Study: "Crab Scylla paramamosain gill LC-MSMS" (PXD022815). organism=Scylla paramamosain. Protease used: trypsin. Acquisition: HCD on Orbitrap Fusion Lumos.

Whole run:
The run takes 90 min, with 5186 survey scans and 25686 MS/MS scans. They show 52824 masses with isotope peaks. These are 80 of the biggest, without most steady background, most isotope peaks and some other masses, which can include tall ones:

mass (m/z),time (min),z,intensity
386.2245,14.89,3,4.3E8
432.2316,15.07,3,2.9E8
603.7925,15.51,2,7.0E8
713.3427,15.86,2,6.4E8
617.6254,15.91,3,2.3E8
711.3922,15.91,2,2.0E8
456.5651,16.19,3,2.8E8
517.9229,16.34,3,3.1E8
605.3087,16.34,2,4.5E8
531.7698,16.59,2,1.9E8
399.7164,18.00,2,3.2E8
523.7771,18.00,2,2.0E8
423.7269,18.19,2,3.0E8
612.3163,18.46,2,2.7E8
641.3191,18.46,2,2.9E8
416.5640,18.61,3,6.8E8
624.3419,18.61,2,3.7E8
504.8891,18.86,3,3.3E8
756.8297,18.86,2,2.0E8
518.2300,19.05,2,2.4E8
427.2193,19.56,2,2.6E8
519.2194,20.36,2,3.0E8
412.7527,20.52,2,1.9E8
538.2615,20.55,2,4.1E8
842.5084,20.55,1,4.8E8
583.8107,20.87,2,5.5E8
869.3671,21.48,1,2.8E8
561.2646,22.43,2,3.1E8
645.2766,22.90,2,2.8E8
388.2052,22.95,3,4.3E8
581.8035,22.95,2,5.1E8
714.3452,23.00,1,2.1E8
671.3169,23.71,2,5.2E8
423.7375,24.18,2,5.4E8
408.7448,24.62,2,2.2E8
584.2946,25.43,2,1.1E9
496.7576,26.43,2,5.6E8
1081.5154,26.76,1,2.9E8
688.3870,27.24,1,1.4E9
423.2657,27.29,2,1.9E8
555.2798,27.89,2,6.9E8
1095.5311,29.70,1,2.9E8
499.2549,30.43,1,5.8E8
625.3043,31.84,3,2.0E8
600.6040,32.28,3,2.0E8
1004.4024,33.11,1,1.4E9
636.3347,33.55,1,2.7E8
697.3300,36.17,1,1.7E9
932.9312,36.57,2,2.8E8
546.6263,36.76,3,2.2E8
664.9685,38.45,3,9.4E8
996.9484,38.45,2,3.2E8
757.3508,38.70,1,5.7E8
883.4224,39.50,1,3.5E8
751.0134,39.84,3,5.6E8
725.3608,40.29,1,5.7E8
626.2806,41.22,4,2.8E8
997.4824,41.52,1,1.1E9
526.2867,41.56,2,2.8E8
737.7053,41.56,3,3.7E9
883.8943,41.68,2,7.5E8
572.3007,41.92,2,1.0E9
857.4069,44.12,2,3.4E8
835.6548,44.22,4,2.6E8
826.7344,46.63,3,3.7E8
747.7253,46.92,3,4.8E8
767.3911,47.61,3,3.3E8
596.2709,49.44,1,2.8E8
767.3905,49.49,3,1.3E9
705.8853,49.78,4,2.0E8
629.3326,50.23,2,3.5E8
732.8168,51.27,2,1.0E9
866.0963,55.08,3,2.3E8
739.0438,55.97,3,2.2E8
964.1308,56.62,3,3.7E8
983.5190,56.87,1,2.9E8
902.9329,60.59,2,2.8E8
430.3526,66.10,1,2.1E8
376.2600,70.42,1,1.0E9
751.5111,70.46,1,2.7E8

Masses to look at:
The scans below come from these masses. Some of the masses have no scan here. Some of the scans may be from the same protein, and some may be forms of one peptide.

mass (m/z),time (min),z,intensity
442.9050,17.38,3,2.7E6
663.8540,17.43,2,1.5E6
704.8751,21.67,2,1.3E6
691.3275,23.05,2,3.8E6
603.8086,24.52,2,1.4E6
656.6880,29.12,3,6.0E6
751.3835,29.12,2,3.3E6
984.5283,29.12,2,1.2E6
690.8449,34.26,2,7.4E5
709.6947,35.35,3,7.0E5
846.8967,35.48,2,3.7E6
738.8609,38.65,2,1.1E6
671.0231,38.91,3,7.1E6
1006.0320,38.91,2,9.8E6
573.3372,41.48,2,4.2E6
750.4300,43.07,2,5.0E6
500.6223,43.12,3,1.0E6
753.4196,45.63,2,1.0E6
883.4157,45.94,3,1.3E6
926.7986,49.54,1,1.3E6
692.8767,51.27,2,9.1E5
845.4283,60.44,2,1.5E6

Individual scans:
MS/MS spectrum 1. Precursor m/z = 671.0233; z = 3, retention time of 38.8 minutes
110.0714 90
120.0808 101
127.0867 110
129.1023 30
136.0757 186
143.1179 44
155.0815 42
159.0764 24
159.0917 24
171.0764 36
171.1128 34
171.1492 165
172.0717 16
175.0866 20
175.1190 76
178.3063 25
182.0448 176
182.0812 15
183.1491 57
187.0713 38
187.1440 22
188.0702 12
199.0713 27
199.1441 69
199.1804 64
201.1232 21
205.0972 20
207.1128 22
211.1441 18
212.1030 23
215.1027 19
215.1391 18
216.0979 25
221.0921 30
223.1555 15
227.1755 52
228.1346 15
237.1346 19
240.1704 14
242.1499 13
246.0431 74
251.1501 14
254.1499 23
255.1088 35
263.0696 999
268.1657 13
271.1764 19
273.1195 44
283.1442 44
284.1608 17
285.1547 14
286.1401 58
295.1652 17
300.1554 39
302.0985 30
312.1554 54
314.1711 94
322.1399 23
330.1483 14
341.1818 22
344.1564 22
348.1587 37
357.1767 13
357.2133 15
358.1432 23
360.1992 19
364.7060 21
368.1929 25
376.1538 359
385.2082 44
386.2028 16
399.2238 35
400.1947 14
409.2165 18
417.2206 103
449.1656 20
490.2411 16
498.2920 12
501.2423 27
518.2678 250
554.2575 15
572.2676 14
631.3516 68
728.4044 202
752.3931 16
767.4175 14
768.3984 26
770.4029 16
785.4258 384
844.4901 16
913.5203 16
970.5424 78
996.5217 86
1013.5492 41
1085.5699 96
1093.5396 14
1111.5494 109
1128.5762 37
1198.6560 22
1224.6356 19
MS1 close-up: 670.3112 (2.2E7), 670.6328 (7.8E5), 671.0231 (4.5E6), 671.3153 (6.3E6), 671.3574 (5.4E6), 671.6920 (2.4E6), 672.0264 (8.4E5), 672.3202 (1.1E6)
Assignment: VVDALGNTIDGK(carb)GPITGGQR
Posterior probability: 0.90
Other candidates: none
Protein: ATP synthase subunit alpha (O3P69_017724, A0AAW0SJ94)
Ions assigned:
175.1190	y1
360.1992	y3
417.2206	y4
518.2678	y5
631.3516	y6
728.4044	y7
364.7060	y7^2
785.4258	y8
1013.5492	y10
1128.5762	y11
199.1441	b2
314.1711	b3
385.2082	b4
498.2920	b5
770.4029	b8
400.1947	y4-NH3
501.2423	y5-NH3
767.4175	y8-H2O
768.3984	y8-NH3
996.5217	y10-NH3
1111.5494	y11-NH3
1224.6356	y12-NH3
752.3931	b8-H2O
171.1492	a2
357.2133	a4
216.0979	internal TGG
242.1499	internal ALG
255.1088	internal GNT-H2O
268.1657	internal GPI
273.1195	internal GNT
285.1547	internal LGN
286.1401	internal VDA
300.1554	internal DAL
344.1564	internal DGK(carb)
357.1767	internal DALG
386.2028	internal LGNT
399.2238	internal VDAL

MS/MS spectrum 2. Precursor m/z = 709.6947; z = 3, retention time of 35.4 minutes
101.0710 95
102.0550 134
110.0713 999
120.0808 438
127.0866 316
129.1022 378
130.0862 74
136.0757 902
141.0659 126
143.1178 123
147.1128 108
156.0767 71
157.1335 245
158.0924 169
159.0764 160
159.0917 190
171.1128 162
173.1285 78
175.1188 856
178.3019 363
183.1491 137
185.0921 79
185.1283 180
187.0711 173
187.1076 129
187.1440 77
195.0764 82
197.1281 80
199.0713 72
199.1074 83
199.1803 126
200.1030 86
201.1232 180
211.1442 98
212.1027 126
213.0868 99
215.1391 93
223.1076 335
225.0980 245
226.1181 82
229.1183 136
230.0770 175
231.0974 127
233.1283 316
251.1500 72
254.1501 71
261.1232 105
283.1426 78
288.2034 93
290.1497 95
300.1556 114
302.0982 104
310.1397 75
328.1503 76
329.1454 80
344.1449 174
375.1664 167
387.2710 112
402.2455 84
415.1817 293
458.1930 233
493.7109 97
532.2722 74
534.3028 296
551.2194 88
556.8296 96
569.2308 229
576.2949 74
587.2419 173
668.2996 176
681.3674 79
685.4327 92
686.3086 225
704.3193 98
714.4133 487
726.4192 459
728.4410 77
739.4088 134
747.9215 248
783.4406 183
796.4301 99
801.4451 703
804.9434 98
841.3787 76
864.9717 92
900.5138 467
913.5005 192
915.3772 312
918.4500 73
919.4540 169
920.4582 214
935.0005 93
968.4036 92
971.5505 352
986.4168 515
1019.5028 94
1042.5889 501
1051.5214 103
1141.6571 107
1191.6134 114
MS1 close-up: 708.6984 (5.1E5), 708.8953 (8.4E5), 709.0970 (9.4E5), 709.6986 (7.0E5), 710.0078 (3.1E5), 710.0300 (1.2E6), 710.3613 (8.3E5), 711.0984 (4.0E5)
Assignment: SHSSSTVNDAVAAVSPTEVLR
Posterior probability: 0.99
Other candidates: none
Protein: 3'(2'),5'-bisphosphate nucleotidase 1 (O3P69_016823, A0AAW0SYT7)
Ions assigned:
175.1188	y1
288.2034	y2
387.2710	y3
714.4133	y6
801.4451	y7
900.5138	y8
971.5505	y9
1042.5889	y10
1141.6571	y11
225.0980	b2
587.2419	b6
686.3086	b7
915.3772	b9
458.1930	b9^2
986.4168	b10
493.7109	b10^2
158.0924	y1-NH3
783.4406	y7-H2O
569.2308	b6-H2O
668.2996	b7-H2O
968.4036	b10-H2O
310.1397	internal PTE-H2O
328.1503	internal PTE
329.1454	internal VND
415.1817	internal SPTE
102.0550	immonium E
110.0713	immonium H

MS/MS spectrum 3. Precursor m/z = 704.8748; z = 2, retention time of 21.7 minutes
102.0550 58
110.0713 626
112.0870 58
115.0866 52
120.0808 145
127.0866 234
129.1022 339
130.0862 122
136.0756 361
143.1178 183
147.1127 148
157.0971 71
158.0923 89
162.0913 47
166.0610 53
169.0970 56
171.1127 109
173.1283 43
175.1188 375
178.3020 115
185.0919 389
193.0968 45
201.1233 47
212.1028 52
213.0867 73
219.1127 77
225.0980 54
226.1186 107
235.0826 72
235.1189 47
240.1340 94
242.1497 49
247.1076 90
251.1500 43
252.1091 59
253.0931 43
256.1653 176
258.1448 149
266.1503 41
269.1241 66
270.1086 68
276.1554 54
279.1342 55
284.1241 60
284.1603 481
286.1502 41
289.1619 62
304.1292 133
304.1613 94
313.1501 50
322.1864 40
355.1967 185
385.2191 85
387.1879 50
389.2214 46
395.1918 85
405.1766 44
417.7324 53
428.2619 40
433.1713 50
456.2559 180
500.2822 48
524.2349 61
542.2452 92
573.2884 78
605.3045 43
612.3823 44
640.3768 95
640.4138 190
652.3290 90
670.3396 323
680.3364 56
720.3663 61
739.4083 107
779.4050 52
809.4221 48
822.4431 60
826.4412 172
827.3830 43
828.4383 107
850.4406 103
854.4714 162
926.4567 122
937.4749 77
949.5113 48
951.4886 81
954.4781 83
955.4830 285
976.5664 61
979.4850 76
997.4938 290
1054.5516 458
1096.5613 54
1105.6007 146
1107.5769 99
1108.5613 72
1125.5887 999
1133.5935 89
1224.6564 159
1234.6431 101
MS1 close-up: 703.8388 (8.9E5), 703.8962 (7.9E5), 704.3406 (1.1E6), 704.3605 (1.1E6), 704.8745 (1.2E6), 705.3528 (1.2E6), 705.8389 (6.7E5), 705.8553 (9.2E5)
Assignment: (ac)-AAVAVERPPAEEK
Posterior probability: 0.99
Other candidates: none
Protein: Septin (V9I2Z6)
Ions assigned:
147.1127	y1
276.1554	y2
573.2884	y5
670.3396	y6
826.4412	y7
955.4830	y8
1054.5516	y9
1125.5887	y10
1224.6564	y11
185.0919	b2
284.1603	b3
355.1967	b4
739.4083	b7
1133.5935	b11
129.1022	y1-H2O
130.0862	y1-NH3
258.1448	y2-H2O
387.1879	y3-H2O
652.3290	y6-H2O
809.4221	y7-NH3
937.4749	y8-H2O
1107.5769	y10-H2O
1108.5613	y10-NH3
266.1503	b3-H2O
157.0971	a2
256.1653	a3
1105.6007	a11
242.1497	internal AVA
385.2191	internal VER
395.1918	internal PPAE
456.2559	internal AVER
524.2349	internal PPAEE
102.0550	immonium E
112.0870	immonium R-NH3

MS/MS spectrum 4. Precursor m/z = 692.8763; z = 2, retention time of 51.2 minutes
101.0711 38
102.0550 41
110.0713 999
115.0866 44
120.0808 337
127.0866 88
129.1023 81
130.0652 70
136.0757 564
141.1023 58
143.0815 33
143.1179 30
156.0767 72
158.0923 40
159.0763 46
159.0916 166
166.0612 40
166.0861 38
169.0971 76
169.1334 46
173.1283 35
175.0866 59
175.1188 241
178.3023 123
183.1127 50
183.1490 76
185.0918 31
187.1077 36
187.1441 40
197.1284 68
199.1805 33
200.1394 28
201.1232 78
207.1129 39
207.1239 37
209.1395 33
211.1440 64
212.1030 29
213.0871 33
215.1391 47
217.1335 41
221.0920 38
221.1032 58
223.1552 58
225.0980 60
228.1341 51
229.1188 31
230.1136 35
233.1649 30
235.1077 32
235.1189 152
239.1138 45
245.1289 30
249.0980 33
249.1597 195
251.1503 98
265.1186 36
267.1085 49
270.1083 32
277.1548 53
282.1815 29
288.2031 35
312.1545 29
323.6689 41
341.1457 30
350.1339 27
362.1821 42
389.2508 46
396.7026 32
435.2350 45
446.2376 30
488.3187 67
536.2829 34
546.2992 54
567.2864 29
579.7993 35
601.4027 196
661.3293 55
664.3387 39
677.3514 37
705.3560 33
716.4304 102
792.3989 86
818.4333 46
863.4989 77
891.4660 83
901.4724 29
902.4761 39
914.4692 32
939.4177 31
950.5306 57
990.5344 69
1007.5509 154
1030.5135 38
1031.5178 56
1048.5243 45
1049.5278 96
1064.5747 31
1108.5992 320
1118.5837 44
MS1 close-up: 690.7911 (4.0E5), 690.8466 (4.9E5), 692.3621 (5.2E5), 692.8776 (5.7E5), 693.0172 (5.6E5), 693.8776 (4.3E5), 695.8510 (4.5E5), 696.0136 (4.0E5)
Assignment: LYTGSFDIVTLR
Posterior probability: 0.99
Other candidates: none
Protein: Alanine--glyoxylate aminotransferase 2, mitochondrial (O3P69_016896, A0AAW0T145)
Ions assigned:
175.1188	y1
288.2031	y2
389.2508	y3
488.3187	y4
601.4027	y5
716.4304	y6
863.4989	y7
950.5306	y8
1007.5509	y9
1108.5992	y10
277.1548	b2
158.0923	y1-NH3
990.5344	y9-NH3
249.1597	a2
350.1339	internal SFD
120.0808	immonium F
136.0757	immonium Y

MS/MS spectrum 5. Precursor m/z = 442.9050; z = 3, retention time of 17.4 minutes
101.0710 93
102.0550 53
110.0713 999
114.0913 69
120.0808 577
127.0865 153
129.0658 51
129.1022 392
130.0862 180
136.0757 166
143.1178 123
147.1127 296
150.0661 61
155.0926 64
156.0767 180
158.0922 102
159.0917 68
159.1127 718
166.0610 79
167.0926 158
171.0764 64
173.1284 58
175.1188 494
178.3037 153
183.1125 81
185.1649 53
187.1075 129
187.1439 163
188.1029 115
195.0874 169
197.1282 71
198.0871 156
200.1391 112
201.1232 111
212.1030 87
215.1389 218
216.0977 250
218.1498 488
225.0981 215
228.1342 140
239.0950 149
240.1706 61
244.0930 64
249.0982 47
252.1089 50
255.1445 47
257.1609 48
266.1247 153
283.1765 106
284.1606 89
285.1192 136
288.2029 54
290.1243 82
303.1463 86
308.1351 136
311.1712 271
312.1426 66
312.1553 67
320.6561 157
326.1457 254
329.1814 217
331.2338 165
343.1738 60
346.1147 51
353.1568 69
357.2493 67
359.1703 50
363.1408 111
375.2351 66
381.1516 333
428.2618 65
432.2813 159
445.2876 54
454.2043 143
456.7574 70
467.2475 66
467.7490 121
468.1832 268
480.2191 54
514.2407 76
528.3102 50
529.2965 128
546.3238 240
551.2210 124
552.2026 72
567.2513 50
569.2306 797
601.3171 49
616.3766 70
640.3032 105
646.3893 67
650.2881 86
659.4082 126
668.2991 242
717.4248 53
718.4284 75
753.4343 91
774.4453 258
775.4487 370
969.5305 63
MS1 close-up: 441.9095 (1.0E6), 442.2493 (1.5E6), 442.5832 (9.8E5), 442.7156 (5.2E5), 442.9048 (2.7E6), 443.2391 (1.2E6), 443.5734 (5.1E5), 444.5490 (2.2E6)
Assignment: TSHQDVLNTIAK
Posterior probability: 0.99
Other candidates: none
Protein: ATP synthase subunit alpha (O3P69_017724, A0AAW0SJ94)
Ions assigned:
147.1127	y1
218.1498	y2
331.2338	y3
432.2813	y4
546.3238	y5
659.4082	y6
326.1457	b3
454.2043	b4
569.2306	b5
285.1192	b5^2
668.2991	b6
129.1022	y1-H2O
130.0862	y1-NH3
200.1391	y2-H2O
201.1232	y2-NH3
528.3102	y5-H2O
529.2965	y5-NH3
171.0764	b2-H2O
308.1351	b3-H2O
551.2210	b5-H2O
552.2026	b5-NH3
650.2881	b6-H2O
640.3032	a6
311.1712	internal LNT-H2O
329.1814	internal LNT
353.1568	internal SHQ
381.1516	internal HQD
468.1832	internal SHQD
480.2191	internal HQDV
101.0710	immonium Q
110.0713	immonium H

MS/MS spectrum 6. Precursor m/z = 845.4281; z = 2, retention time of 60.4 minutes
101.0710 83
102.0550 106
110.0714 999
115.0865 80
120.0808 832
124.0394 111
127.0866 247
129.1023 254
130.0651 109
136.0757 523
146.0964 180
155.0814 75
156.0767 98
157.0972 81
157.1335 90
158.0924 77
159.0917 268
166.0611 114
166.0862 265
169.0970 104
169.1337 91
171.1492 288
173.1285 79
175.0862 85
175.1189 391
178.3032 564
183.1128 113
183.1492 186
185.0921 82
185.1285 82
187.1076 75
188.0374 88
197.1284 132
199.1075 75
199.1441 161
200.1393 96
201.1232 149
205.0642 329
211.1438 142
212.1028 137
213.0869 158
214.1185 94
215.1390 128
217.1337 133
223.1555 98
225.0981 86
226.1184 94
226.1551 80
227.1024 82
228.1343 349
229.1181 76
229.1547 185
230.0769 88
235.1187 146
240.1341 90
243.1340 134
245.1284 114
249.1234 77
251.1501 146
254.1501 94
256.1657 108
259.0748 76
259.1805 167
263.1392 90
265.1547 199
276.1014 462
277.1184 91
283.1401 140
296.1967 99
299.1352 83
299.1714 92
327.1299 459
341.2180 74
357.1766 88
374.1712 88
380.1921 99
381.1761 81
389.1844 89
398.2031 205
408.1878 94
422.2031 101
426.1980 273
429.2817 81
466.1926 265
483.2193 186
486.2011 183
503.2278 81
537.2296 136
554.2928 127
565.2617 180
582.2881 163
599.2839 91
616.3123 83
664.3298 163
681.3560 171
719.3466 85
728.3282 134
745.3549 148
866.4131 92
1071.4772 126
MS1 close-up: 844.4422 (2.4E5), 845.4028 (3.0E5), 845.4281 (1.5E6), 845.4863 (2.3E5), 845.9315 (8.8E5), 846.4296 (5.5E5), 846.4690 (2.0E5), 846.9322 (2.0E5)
Assignment: GM(ox)ALNLEPDNVGVVVF
Posterior probability: 0.99
Other candidates: none
Protein: ATP synthase subunit alpha (O3P69_017724, A0AAW0SJ94)
Ions assigned:
166.0862	y1
265.1547	y2
205.0642	b2
276.1014	b3
389.1844	b4
503.2278	b5
616.3123	b6
745.3549	b7
1071.4772	b10
212.1028	b3-CH4SO
486.2011	b5-NH3
599.2839	b6-NH3
681.3560	b7-CH4SO
728.3282	b7-NH3
102.0550	immonium E
120.0808	immonium F

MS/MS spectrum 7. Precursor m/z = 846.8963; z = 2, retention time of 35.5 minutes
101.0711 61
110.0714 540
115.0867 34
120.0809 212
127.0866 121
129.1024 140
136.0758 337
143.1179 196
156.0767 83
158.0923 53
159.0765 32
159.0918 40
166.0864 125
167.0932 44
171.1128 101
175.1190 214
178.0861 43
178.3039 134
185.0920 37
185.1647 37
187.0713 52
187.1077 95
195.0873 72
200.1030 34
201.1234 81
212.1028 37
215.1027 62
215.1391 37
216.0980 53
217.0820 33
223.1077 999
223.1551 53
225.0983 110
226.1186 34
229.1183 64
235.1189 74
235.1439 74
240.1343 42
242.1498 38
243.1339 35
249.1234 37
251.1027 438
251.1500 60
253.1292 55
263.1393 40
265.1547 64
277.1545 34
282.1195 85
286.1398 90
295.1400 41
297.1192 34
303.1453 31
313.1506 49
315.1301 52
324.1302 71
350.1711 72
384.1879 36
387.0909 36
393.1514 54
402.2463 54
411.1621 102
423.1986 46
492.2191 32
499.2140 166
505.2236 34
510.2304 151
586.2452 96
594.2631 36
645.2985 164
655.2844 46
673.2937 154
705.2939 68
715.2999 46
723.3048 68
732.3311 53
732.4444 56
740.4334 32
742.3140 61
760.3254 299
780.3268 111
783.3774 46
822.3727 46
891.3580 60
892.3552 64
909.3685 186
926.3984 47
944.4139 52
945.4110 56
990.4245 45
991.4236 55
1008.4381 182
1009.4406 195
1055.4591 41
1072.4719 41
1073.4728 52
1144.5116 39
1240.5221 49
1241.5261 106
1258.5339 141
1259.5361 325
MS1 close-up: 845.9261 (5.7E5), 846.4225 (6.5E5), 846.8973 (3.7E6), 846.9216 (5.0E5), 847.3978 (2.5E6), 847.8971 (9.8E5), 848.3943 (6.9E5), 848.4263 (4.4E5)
Assignment: SYVEGHSPSQADVAVF
Posterior probability: 0.99
Other candidates: none
Protein: Elongation factor 1-beta (O3P69_002628, A0AAW0UM69)
Ions assigned:
166.0864	y1
265.1547	y2
251.1027	b2
350.1711	b3
673.2937	b6
760.3254	b7
944.4139	b9
1072.4719	b10
1258.5339	b12
655.2844	b6-H2O
742.3140	b7-H2O
926.3984	b9-H2O
1240.5221	b12-H2O
223.1077	a2
645.2985	a6
732.3311	a7
282.1195	internal GHS
286.1398	internal VEG
295.1400	internal PSQ-H2O
313.1506	internal PSQ
315.1301	internal QAD
324.1302	internal EGH
384.1879	internal PSQA
411.1621	internal EGHS
423.1986	internal VEGH
499.2140	internal PSQAD
101.0711	immonium Q
110.0714	immonium H
120.0809	immonium F
136.0758	immonium Y
945.4110	b9 iso1
1073.4728	b10 iso1

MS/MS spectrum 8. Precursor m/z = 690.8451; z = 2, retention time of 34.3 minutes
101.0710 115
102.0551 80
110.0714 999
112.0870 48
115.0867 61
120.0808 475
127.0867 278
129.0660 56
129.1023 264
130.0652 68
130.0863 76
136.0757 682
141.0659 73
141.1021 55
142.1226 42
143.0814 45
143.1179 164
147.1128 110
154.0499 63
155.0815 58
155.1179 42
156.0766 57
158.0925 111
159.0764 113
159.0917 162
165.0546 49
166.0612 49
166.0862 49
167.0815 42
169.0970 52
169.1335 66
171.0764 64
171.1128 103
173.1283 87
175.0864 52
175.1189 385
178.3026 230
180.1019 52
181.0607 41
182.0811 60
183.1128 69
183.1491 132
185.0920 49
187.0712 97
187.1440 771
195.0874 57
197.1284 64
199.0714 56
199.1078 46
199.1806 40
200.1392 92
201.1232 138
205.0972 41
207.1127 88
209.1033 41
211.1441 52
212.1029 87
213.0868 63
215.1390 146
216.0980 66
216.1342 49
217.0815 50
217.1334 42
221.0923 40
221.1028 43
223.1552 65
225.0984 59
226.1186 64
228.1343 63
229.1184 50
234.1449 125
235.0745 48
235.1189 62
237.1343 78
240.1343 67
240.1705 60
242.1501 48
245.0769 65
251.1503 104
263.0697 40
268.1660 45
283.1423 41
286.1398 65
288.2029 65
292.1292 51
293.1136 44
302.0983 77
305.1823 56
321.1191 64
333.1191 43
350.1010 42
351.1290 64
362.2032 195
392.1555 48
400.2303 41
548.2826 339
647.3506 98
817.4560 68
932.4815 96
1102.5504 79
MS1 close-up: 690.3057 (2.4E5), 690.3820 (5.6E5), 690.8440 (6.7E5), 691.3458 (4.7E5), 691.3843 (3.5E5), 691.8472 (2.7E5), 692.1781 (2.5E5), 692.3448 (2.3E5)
Assignment: TISM(ox)DGLVWGASK
Posterior probability: 0.99
Other candidates: none
Protein: Elongation factor 1-beta (O3P69_002628, A0AAW0UM69)
Ions assigned:
147.1128	y1
234.1449	y2
305.1823	y3
362.2032	y4
548.2826	y5
647.3506	y6
817.4560	y8
932.4815	y9
215.1390	b2
129.1023	y1-H2O
130.0863	y1-NH3
216.1342	y2-H2O
400.2303	y8-H2O^2
1102.5504	y11-CH4SO
197.1284	b2-H2O
187.1440	a2
216.0980	internal GAS
286.1398	internal DGL
350.1010	internal SM(ox)D
159.0917	immonium W

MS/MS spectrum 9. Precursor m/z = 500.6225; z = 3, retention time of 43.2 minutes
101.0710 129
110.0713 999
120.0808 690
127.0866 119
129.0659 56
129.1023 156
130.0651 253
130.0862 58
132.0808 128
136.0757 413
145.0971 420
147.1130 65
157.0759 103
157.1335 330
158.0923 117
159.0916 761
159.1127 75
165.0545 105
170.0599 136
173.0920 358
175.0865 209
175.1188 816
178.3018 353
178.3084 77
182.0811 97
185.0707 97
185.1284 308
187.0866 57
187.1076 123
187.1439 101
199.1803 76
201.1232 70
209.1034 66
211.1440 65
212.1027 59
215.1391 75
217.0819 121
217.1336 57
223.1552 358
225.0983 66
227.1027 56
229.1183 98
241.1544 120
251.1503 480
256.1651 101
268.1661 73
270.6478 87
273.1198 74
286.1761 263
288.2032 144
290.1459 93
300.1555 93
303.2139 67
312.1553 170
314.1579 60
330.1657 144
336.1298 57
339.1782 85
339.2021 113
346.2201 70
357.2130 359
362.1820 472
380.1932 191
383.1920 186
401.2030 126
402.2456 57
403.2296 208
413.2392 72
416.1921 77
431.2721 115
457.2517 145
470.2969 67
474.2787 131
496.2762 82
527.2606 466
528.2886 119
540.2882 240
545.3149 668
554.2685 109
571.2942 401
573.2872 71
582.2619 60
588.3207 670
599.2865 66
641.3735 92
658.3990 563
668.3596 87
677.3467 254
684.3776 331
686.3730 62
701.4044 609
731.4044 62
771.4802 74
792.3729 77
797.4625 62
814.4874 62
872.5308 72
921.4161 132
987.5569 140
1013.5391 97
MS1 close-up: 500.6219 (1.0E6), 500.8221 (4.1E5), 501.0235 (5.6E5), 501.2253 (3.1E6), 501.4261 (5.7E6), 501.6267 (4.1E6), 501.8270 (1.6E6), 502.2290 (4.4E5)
Assignment: TAIAIDTIINQK(carb)R
Posterior probability: 0.90
Other candidates: none
Protein: ATP synthase subunit alpha (O3P69_017724, A0AAW0SJ94)
Ions assigned:
175.1188	y1
346.2201	y2
474.2787	y3
588.3207	y4
701.4044	y5
814.4874	y6
173.0920	b2
286.1761	b3
357.2130	b4
470.2969	b5
686.3730	b7
158.0923	y1-NH3
457.2517	y3-NH3
571.2942	y4-NH3
684.3776	y5-NH3
797.4625	y6-NH3
1013.5391	y8-NH3
268.1661	b3-H2O
339.2021	b4-H2O
668.3596	b7-H2O
145.0971	a2
256.1651	internal AIA
300.1555	internal AID
312.1553	internal IDT-H2O
330.1657	internal IDT
401.2030	internal AIDT
413.2392	internal IAID
101.0710	immonium Q

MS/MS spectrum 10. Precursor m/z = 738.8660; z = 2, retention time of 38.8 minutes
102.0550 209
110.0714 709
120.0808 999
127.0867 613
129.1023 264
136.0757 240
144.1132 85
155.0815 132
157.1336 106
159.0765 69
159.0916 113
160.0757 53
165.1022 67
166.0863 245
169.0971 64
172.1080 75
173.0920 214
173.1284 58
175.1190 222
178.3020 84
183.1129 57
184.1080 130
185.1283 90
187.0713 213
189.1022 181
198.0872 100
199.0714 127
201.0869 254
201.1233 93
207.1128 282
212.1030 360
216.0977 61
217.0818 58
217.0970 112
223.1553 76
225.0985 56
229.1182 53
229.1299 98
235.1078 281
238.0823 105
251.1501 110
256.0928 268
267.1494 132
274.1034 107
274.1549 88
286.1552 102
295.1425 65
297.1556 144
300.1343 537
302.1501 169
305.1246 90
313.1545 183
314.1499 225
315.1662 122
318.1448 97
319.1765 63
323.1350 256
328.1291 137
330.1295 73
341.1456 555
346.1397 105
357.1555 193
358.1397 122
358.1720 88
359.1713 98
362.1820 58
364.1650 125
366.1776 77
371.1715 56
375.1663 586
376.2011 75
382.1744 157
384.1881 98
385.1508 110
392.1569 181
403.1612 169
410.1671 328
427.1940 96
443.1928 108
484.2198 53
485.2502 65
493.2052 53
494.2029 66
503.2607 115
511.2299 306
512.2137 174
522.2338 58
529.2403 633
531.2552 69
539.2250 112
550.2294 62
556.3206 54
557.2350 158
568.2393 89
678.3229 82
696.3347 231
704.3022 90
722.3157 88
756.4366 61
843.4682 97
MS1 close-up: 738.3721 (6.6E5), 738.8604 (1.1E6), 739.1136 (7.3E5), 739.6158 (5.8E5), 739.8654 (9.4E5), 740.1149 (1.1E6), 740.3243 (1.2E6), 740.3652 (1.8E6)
Assignment: unknown

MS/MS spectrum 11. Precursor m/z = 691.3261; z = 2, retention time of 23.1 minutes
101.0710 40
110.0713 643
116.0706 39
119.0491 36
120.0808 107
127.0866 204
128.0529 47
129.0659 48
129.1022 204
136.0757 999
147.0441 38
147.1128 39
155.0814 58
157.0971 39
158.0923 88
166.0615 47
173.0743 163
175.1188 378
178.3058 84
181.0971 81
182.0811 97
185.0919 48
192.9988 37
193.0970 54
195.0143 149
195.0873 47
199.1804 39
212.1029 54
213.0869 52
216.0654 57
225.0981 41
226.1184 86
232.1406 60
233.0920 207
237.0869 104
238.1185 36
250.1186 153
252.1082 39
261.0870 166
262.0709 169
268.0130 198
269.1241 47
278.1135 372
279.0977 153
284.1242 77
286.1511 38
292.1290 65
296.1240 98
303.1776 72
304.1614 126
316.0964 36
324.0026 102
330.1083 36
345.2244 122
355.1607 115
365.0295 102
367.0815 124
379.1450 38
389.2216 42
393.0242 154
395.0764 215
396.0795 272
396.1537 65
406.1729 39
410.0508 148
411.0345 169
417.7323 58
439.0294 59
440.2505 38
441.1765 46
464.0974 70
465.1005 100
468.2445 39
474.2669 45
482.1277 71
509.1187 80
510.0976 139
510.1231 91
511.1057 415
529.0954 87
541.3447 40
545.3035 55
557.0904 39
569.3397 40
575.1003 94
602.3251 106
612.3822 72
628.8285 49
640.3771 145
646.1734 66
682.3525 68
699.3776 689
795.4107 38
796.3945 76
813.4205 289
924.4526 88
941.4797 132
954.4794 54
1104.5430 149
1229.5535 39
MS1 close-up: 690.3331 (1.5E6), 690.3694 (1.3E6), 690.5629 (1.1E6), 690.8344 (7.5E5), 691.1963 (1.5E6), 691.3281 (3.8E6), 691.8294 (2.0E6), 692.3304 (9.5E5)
Assignment: YNYQNPGAELGR
Posterior probability: 0.99
Other candidates: none
Protein: 3'(2'),5'-bisphosphate nucleotidase 1 (O3P69_016823, A0AAW0SYT7)
Ions assigned:
175.1188	y1
232.1406	y2
345.2244	y3
474.2669	y4
545.3035	y5
602.3251	y6
699.3776	y7
813.4205	y8
941.4797	y9
1104.5430	y10
278.1135	b2
441.1765	b3
158.0923	y1-NH3
682.3525	y7-NH3
795.4107	y8-H2O
796.3945	y8-NH3
924.4526	y9-NH3
261.0870	b2-NH3
250.1186	a2
226.1184	internal PGA
269.1241	internal NPG
355.1607	internal PGAE
406.1729	internal NYQ
468.2445	internal PGAEL
101.0710	immonium Q
136.0757	immonium Y

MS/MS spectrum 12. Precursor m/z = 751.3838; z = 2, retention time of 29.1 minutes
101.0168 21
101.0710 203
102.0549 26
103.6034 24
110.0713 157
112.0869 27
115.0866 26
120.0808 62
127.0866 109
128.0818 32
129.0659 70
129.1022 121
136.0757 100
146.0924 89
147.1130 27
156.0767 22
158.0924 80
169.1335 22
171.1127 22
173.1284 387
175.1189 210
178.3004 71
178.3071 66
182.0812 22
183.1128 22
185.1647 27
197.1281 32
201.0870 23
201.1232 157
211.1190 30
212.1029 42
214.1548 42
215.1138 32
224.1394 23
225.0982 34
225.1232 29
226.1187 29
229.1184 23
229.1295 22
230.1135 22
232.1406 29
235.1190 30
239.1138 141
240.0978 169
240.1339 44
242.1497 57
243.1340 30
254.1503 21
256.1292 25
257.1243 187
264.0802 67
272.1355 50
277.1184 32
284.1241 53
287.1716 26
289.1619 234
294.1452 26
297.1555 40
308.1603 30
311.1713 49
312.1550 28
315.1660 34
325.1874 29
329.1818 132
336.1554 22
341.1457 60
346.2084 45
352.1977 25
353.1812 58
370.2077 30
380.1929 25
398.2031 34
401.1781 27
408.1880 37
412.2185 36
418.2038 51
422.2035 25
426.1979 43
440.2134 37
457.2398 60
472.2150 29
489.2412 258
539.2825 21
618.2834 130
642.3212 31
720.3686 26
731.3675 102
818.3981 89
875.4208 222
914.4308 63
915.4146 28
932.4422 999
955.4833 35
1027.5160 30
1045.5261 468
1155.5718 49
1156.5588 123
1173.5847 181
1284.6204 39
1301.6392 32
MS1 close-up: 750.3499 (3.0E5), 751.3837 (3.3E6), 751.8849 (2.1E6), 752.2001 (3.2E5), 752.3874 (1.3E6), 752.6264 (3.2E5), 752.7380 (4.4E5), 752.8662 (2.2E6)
Assignment: SLQQLGGSLEAEGGR
Posterior probability: 0.99
Other candidates: none
Protein: Uncharacterized protein (O3P69_008869, A0AAW0TNY9)
Ions assigned:
175.1189	y1
232.1406	y2
289.1619	y3
418.2038	y4
489.2412	y5
618.2834	y6
731.3675	y7
818.3981	y8
875.4208	y9
932.4422	y10
1045.5261	y11
1173.5847	y12
1301.6392	y13
201.1232	b2
329.1818	b3
457.2398	b4
158.0924	y1-NH3
215.1138	y2-NH3
272.1355	y3-NH3
401.1781	y4-NH3
472.2150	y5-NH3
914.4308	y10-H2O
915.4146	y10-NH3
1027.5160	y11-H2O
1155.5718	y12-H2O
1156.5588	y12-NH3
1284.6204	y13-NH3
642.3212	y13-H2O^2
183.1128	b2-H2O
311.1713	b3-H2O
312.1550	b3-NH3
440.2134	b4-NH3
173.1284	a2
171.1127	internal LG
201.0870	internal EA
214.1548	internal LQ-CO
225.1232	internal LE-H2O
229.1295	internal QQ-CO
242.1497	internal LQ
243.1340	internal LE
257.1243	internal QQ
315.1660	internal LGGS
370.2077	internal LQQ
101.0710	immonium Q
102.0549	immonium E
112.0869	immonium R-NH3

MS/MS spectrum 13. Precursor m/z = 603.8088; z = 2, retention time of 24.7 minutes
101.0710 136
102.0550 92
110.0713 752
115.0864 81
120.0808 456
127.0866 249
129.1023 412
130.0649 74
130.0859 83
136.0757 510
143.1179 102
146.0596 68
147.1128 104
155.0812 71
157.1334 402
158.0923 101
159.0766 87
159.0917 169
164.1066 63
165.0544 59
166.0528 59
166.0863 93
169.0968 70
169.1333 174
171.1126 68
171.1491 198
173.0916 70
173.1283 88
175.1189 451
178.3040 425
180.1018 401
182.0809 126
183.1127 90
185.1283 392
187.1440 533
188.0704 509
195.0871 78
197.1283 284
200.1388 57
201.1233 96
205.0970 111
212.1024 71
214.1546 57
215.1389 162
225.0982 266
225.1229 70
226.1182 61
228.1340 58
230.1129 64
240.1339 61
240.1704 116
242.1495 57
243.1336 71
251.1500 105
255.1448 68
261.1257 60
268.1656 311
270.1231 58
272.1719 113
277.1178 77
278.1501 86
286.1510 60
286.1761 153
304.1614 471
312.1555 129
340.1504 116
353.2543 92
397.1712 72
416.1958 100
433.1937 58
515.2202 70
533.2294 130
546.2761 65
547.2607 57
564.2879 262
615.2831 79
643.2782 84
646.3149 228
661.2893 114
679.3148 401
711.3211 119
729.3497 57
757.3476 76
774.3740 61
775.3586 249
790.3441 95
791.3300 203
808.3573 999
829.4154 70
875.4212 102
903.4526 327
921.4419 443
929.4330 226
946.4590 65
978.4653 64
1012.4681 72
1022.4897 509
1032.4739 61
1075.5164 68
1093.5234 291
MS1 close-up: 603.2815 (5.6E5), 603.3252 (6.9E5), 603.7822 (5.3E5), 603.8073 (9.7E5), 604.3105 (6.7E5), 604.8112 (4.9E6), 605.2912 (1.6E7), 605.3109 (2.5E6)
Assignment: LAFTQEDNIR
Posterior probability: 0.95
Other candidates: none
Protein: Uncharacterized protein (O3P69_020104, A0AAW0TJR6)
Ions assigned:
175.1189	y1
646.3149	y5
774.3740	y6
875.4212	y7
1022.4897	y8
1093.5234	y9
185.1283	b2
158.0923	y1-NH3
757.3476	y6-NH3
1075.5164	y9-H2O
157.1334	a2
101.0710	immonium Q
102.0550	immonium E
120.0808	immonium F

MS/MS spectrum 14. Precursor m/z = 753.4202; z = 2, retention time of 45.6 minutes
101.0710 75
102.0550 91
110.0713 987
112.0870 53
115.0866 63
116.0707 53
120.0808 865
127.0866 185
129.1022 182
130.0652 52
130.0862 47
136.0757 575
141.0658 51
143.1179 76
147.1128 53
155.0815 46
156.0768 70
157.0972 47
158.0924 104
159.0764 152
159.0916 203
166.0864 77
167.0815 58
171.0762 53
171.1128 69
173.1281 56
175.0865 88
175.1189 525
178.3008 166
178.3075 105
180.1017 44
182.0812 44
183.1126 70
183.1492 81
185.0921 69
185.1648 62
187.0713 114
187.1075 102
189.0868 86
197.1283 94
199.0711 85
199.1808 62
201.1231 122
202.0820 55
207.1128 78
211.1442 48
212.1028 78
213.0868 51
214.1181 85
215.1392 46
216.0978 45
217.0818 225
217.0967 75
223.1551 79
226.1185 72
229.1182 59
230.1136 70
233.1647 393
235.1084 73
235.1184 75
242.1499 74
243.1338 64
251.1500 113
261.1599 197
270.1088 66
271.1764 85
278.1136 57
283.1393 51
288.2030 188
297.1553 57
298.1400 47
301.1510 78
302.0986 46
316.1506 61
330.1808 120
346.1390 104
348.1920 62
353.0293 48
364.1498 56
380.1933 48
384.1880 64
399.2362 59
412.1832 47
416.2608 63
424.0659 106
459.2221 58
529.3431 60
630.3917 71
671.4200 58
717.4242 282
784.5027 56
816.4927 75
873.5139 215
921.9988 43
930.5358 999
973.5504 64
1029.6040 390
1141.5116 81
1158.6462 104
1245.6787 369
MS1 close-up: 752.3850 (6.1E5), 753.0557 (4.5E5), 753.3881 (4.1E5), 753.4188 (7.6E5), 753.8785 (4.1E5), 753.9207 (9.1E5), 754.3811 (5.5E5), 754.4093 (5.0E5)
Assignment: LFSEVGGVSTIQLR
Posterior probability: 0.99
Other candidates: none
Protein: Peroxinectin (O3P69_008672, A0AAW0SLS0)
Ions assigned:
175.1189	y1
288.2030	y2
416.2608	y3
529.3431	y4
630.3917	y5
717.4242	y6
816.4927	y7
873.5139	y8
930.5358	y9
1029.6040	y10
1158.6462	y11
1245.6787	y12
261.1599	b2
348.1920	b3
158.0924	y1-NH3
271.1764	y2-NH3
399.2362	y3-NH3
330.1808	b3-H2O
459.2221	b4-H2O
233.1647	a2
129.1022	internal VG-CO
157.0972	internal VG
171.0762	internal ST-H2O
187.1075	internal VS
189.0868	internal ST
197.1283	internal TI-H2O
199.0711	internal SE-H2O
201.1231	internal EV-CO
207.1128	internal FS-CO
214.1181	internal VGG
215.1392	internal TI
217.0818	internal SE
217.0967	internal FS-H2O
229.1182	internal EV
235.1084	internal FS
242.1499	internal IQ
298.1400	internal SEV-H2O
301.1510	internal GGVS
316.1506	internal SEV
346.1390	internal FSE-H2O
364.1498	internal FSE
101.0710	immonium Q
102.0550	immonium E
112.0870	immonium R-NH3
120.0808	immonium F

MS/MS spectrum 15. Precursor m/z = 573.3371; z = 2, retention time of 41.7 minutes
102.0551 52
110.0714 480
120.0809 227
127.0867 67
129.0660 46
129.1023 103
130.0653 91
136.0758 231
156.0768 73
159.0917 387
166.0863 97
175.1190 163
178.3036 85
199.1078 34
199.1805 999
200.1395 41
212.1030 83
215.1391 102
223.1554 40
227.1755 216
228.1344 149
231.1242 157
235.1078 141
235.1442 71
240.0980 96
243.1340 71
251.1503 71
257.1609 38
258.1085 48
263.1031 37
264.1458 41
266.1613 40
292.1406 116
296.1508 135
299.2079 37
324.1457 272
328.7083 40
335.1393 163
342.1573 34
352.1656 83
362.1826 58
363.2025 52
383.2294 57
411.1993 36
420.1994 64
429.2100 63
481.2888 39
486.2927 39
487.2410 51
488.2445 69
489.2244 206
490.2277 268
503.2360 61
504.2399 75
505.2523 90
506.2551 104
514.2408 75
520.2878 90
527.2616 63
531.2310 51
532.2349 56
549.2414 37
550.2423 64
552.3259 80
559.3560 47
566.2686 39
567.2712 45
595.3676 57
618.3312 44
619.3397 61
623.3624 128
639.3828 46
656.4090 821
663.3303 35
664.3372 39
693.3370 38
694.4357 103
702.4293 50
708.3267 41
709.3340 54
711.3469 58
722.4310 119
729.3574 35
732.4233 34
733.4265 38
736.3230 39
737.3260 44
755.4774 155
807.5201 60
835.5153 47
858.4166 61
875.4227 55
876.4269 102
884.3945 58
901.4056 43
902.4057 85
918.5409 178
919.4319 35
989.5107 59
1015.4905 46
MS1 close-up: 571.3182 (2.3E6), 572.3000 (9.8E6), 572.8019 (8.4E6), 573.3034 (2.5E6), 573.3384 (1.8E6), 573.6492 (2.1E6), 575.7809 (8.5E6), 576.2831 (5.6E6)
Assignment: GGIYVPTLAVR
Posterior probability: 0.99
Other candidates: none
Protein: Carboxypeptidase (O3P69_016801, A0AAW0SZJ9)
Ions assigned:
175.1190	y1
559.3560	y5
656.4090	y6
328.7083	y6^2
755.4774	y7
918.5409	y8
228.1344	b3
257.1609	y2-NH3
639.3828	y6-NH3
200.1395	a3
136.0758	immonium Y

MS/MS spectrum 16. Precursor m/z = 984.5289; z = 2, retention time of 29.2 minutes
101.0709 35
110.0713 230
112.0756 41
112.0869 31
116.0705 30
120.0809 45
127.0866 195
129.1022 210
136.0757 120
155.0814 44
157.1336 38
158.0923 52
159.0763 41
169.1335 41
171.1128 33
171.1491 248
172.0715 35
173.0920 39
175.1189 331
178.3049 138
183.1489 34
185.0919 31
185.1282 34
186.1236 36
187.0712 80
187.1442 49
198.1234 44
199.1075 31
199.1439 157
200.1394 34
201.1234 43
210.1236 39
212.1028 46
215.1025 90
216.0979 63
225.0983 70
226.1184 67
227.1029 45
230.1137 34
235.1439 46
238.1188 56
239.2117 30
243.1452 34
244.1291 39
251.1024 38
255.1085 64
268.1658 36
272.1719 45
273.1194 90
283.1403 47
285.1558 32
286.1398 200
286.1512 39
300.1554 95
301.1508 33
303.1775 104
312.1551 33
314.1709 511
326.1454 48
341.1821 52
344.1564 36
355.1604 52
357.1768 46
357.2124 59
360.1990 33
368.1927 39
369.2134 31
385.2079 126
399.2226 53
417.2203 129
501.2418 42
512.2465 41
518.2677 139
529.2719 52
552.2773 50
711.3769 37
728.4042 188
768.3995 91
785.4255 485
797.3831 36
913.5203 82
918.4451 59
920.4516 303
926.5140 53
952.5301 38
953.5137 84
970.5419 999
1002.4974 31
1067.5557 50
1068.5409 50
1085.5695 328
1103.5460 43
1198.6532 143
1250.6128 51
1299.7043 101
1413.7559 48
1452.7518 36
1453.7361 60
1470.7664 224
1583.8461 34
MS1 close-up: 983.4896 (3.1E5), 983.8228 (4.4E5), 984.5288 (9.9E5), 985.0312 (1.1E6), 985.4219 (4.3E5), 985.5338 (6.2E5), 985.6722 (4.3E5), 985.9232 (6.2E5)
Relative to scan 1, the neutral mass is about 43.00 Da lighter. Shared peaks include scan 1's b3, b4, y1, y3, y4, y5, y7 and y8. Moved by the same mass: that scan's y10 to 970.5419, y11 to 1085.5695.
Assignment: VVDALGNTIDGKGPITGGQR
Posterior probability: 0.99
Other candidates: none
Protein: ATP synthase subunit alpha (O3P69_017724, A0AAW0SJ94)
Ions assigned:
175.1189	y1
303.1775	y2
360.1990	y3
417.2203	y4
518.2677	y5
728.4042	y7
785.4255	y8
913.5203	y9
970.5419	y10
1085.5695	y11
1198.6532	y12
1299.7043	y13
1413.7559	y14
1470.7664	y15
1583.8461	y16
199.1439	b2
314.1709	b3
385.2079	b4
158.0923	y1-NH3
286.1512	y2-NH3
501.2418	y5-NH3
711.3769	y7-NH3
768.3995	y8-NH3
952.5301	y10-H2O
953.5137	y10-NH3
1067.5557	y11-H2O
1068.5409	y11-NH3
1452.7518	y15-H2O
1453.7361	y15-NH3
171.1491	a2
357.2124	a4
127.0866	internal GP-CO
155.0814	internal GP
157.1336	internal AL-CO
159.0763	internal TG
171.1128	internal LG
172.0715	internal GN
185.1282	internal AL
186.1236	internal GK
187.0712	internal DA
215.1025	internal VD
216.0979	internal NT
243.1452	internal GKG
255.1085	internal GNT-H2O
268.1658	internal GPI
273.1194	internal GNT
285.1558	internal LGN
286.1398	internal VDA
300.1554	internal DAL
301.1508	internal DGK
344.1564	internal TGGQ
357.1768	internal DALG
369.2134	internal GPIT
399.2226	internal VDAL
101.0709	immonium Q
112.0869	immonium R-NH3

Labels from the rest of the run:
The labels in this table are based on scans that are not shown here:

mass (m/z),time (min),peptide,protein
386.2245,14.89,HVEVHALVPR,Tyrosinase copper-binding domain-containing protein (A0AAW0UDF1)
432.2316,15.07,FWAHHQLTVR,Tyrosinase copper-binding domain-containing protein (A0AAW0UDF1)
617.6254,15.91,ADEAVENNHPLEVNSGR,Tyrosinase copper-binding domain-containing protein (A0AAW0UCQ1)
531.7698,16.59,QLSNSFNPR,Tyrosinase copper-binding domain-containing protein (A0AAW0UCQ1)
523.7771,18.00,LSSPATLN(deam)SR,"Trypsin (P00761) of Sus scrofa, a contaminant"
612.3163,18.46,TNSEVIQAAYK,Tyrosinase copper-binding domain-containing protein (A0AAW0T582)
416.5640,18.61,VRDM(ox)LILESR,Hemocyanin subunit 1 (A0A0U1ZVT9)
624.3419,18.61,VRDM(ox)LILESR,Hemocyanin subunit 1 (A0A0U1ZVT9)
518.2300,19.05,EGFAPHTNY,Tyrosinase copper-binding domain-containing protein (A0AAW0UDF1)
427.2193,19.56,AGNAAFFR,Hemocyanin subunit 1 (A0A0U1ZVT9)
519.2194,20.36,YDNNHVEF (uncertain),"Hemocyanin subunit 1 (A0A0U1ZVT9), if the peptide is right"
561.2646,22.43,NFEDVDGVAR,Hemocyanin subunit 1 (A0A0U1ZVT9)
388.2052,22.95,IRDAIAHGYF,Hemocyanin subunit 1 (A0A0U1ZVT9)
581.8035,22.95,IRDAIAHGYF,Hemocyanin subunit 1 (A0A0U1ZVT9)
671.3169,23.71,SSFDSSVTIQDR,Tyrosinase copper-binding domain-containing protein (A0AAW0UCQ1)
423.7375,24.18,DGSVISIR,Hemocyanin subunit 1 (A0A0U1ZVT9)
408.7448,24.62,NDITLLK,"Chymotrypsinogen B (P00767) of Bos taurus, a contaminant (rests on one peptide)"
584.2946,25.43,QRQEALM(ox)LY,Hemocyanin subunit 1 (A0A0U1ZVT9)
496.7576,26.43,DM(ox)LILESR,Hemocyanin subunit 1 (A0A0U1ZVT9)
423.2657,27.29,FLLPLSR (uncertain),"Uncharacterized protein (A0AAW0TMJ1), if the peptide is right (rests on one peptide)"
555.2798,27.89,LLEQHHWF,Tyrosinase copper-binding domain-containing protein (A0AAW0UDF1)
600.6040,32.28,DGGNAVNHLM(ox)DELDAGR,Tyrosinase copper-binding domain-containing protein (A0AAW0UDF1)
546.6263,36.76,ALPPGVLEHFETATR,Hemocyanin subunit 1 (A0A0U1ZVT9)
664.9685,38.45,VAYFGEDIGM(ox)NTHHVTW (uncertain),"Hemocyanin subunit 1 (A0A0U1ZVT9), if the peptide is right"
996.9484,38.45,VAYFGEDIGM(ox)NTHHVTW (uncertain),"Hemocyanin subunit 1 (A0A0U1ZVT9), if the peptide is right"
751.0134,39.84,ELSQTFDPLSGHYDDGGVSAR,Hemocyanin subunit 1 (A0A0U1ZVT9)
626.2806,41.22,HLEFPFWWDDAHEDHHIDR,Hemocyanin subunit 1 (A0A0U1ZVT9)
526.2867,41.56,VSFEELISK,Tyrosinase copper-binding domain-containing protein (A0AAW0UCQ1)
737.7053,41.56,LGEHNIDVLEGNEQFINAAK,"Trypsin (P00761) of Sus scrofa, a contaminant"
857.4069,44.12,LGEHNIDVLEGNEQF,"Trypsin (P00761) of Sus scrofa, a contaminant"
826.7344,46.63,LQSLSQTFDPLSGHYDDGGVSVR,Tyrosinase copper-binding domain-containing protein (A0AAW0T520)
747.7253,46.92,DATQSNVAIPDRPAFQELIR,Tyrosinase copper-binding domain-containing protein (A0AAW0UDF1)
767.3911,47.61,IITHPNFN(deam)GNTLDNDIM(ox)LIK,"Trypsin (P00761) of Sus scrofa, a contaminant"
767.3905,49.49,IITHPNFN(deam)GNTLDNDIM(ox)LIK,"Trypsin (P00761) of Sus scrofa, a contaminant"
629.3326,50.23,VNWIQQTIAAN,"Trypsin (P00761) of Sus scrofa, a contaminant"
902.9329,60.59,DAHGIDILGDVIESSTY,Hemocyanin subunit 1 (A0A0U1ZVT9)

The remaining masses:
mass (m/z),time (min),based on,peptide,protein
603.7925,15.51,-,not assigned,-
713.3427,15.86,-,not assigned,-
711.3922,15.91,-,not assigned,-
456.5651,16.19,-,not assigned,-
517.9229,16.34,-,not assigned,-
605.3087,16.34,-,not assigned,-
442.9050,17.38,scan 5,TSHQDVLNTIAK,ATP synthase subunit alpha (A0AAW0SJ94)
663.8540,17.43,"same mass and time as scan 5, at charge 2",TSHQDVLNTIAK,ATP synthase subunit alpha (A0AAW0SJ94)
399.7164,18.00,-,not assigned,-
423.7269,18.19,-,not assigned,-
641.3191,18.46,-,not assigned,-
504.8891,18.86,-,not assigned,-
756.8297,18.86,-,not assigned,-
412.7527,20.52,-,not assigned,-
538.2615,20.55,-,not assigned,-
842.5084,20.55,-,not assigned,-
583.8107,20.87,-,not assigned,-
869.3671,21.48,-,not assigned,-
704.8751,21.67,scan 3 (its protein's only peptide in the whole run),(ac)-AAVAVERPPAEEK,Septin (V9I2Z6) (rests on one peptide)
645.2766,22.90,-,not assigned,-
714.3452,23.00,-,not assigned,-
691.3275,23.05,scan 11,YNYQNPGAELGR,"3'(2'),5'-bisphosphate nucleotidase 1 (A0AAW0SYT7)"
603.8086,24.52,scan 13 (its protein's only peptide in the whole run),LAFTQEDNIR,Uncharacterized protein (A0AAW0TJR6) (rests on one peptide)
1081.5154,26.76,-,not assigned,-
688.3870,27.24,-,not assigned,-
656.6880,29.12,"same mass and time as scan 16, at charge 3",VVDALGNTIDGKGPITGGQR,ATP synthase subunit alpha (A0AAW0SJ94)
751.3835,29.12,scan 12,SLQQLGGSLEAEGGR,Uncharacterized protein (A0AAW0TNY9)
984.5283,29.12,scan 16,VVDALGNTIDGKGPITGGQR,ATP synthase subunit alpha (A0AAW0SJ94)
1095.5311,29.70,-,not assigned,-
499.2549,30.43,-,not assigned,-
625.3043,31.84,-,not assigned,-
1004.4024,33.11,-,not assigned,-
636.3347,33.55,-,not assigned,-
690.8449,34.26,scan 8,TISM(ox)DGLVWGASK,Elongation factor 1-beta (A0AAW0UM69)
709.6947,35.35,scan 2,SHSSSTVNDAVAAVSPTEVLR,"3'(2'),5'-bisphosphate nucleotidase 1 (A0AAW0SYT7)"
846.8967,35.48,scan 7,SYVEGHSPSQADVAVF,Elongation factor 1-beta (A0AAW0UM69)
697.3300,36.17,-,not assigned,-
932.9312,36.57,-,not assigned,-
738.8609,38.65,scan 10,not assigned,-
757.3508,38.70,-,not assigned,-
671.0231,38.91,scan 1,VVDALGNTIDGK(carb)GPITGGQR,ATP synthase subunit alpha (A0AAW0SJ94)
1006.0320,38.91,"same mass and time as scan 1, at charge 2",VVDALGNTIDGK(carb)GPITGGQR,ATP synthase subunit alpha (A0AAW0SJ94)
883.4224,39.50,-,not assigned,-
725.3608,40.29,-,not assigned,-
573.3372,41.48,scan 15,GGIYVPTLAVR,Carboxypeptidase (A0AAW0SZJ9)
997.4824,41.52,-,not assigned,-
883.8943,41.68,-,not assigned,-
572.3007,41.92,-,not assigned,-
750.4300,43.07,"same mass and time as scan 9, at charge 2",TAIAIDTIINQK(carb)R,ATP synthase subunit alpha (A0AAW0SJ94)
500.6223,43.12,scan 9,TAIAIDTIINQK(carb)R,ATP synthase subunit alpha (A0AAW0SJ94)
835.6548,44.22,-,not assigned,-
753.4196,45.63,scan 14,LFSEVGGVSTIQLR,Peroxinectin (A0AAW0SLS0)
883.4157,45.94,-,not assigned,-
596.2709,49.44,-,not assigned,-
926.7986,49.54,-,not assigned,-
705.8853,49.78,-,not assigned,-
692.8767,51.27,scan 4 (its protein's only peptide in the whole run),LYTGSFDIVTLR,"Alanine--glyoxylate aminotransferase 2, mitochondrial (A0AAW0T145) (rests on one peptide)"
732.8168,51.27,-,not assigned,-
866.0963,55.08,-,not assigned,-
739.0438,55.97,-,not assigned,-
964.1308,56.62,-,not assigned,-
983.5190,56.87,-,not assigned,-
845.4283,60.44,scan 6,GM(ox)ALNLEPDNVGVVVF,ATP synthase subunit alpha (A0AAW0SJ94)
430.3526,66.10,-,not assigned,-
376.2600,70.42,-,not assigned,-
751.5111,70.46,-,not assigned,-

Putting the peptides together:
- Scans 1, 5, 6, 9 and 16: 4 peptides of ATP synthase subunit alpha (O3P69_017724, A0AAW0SJ94). These scans cover residues 101-116, 147-166, 216-228 and 514-525 of its 550 residues.
- Scans 2 and 11: 2 peptides of 3'(2'),5'-bisphosphate nucleotidase 1 (O3P69_016823, A0AAW0SYT7). These scans cover residues 220-231 and 261-281 of its 374 residues.
- Scans 7 and 8: 2 peptides of Elongation factor 1-beta (O3P69_002628, A0AAW0UM69). These scans cover residues 80-95 and 212-224 of its 273 residues.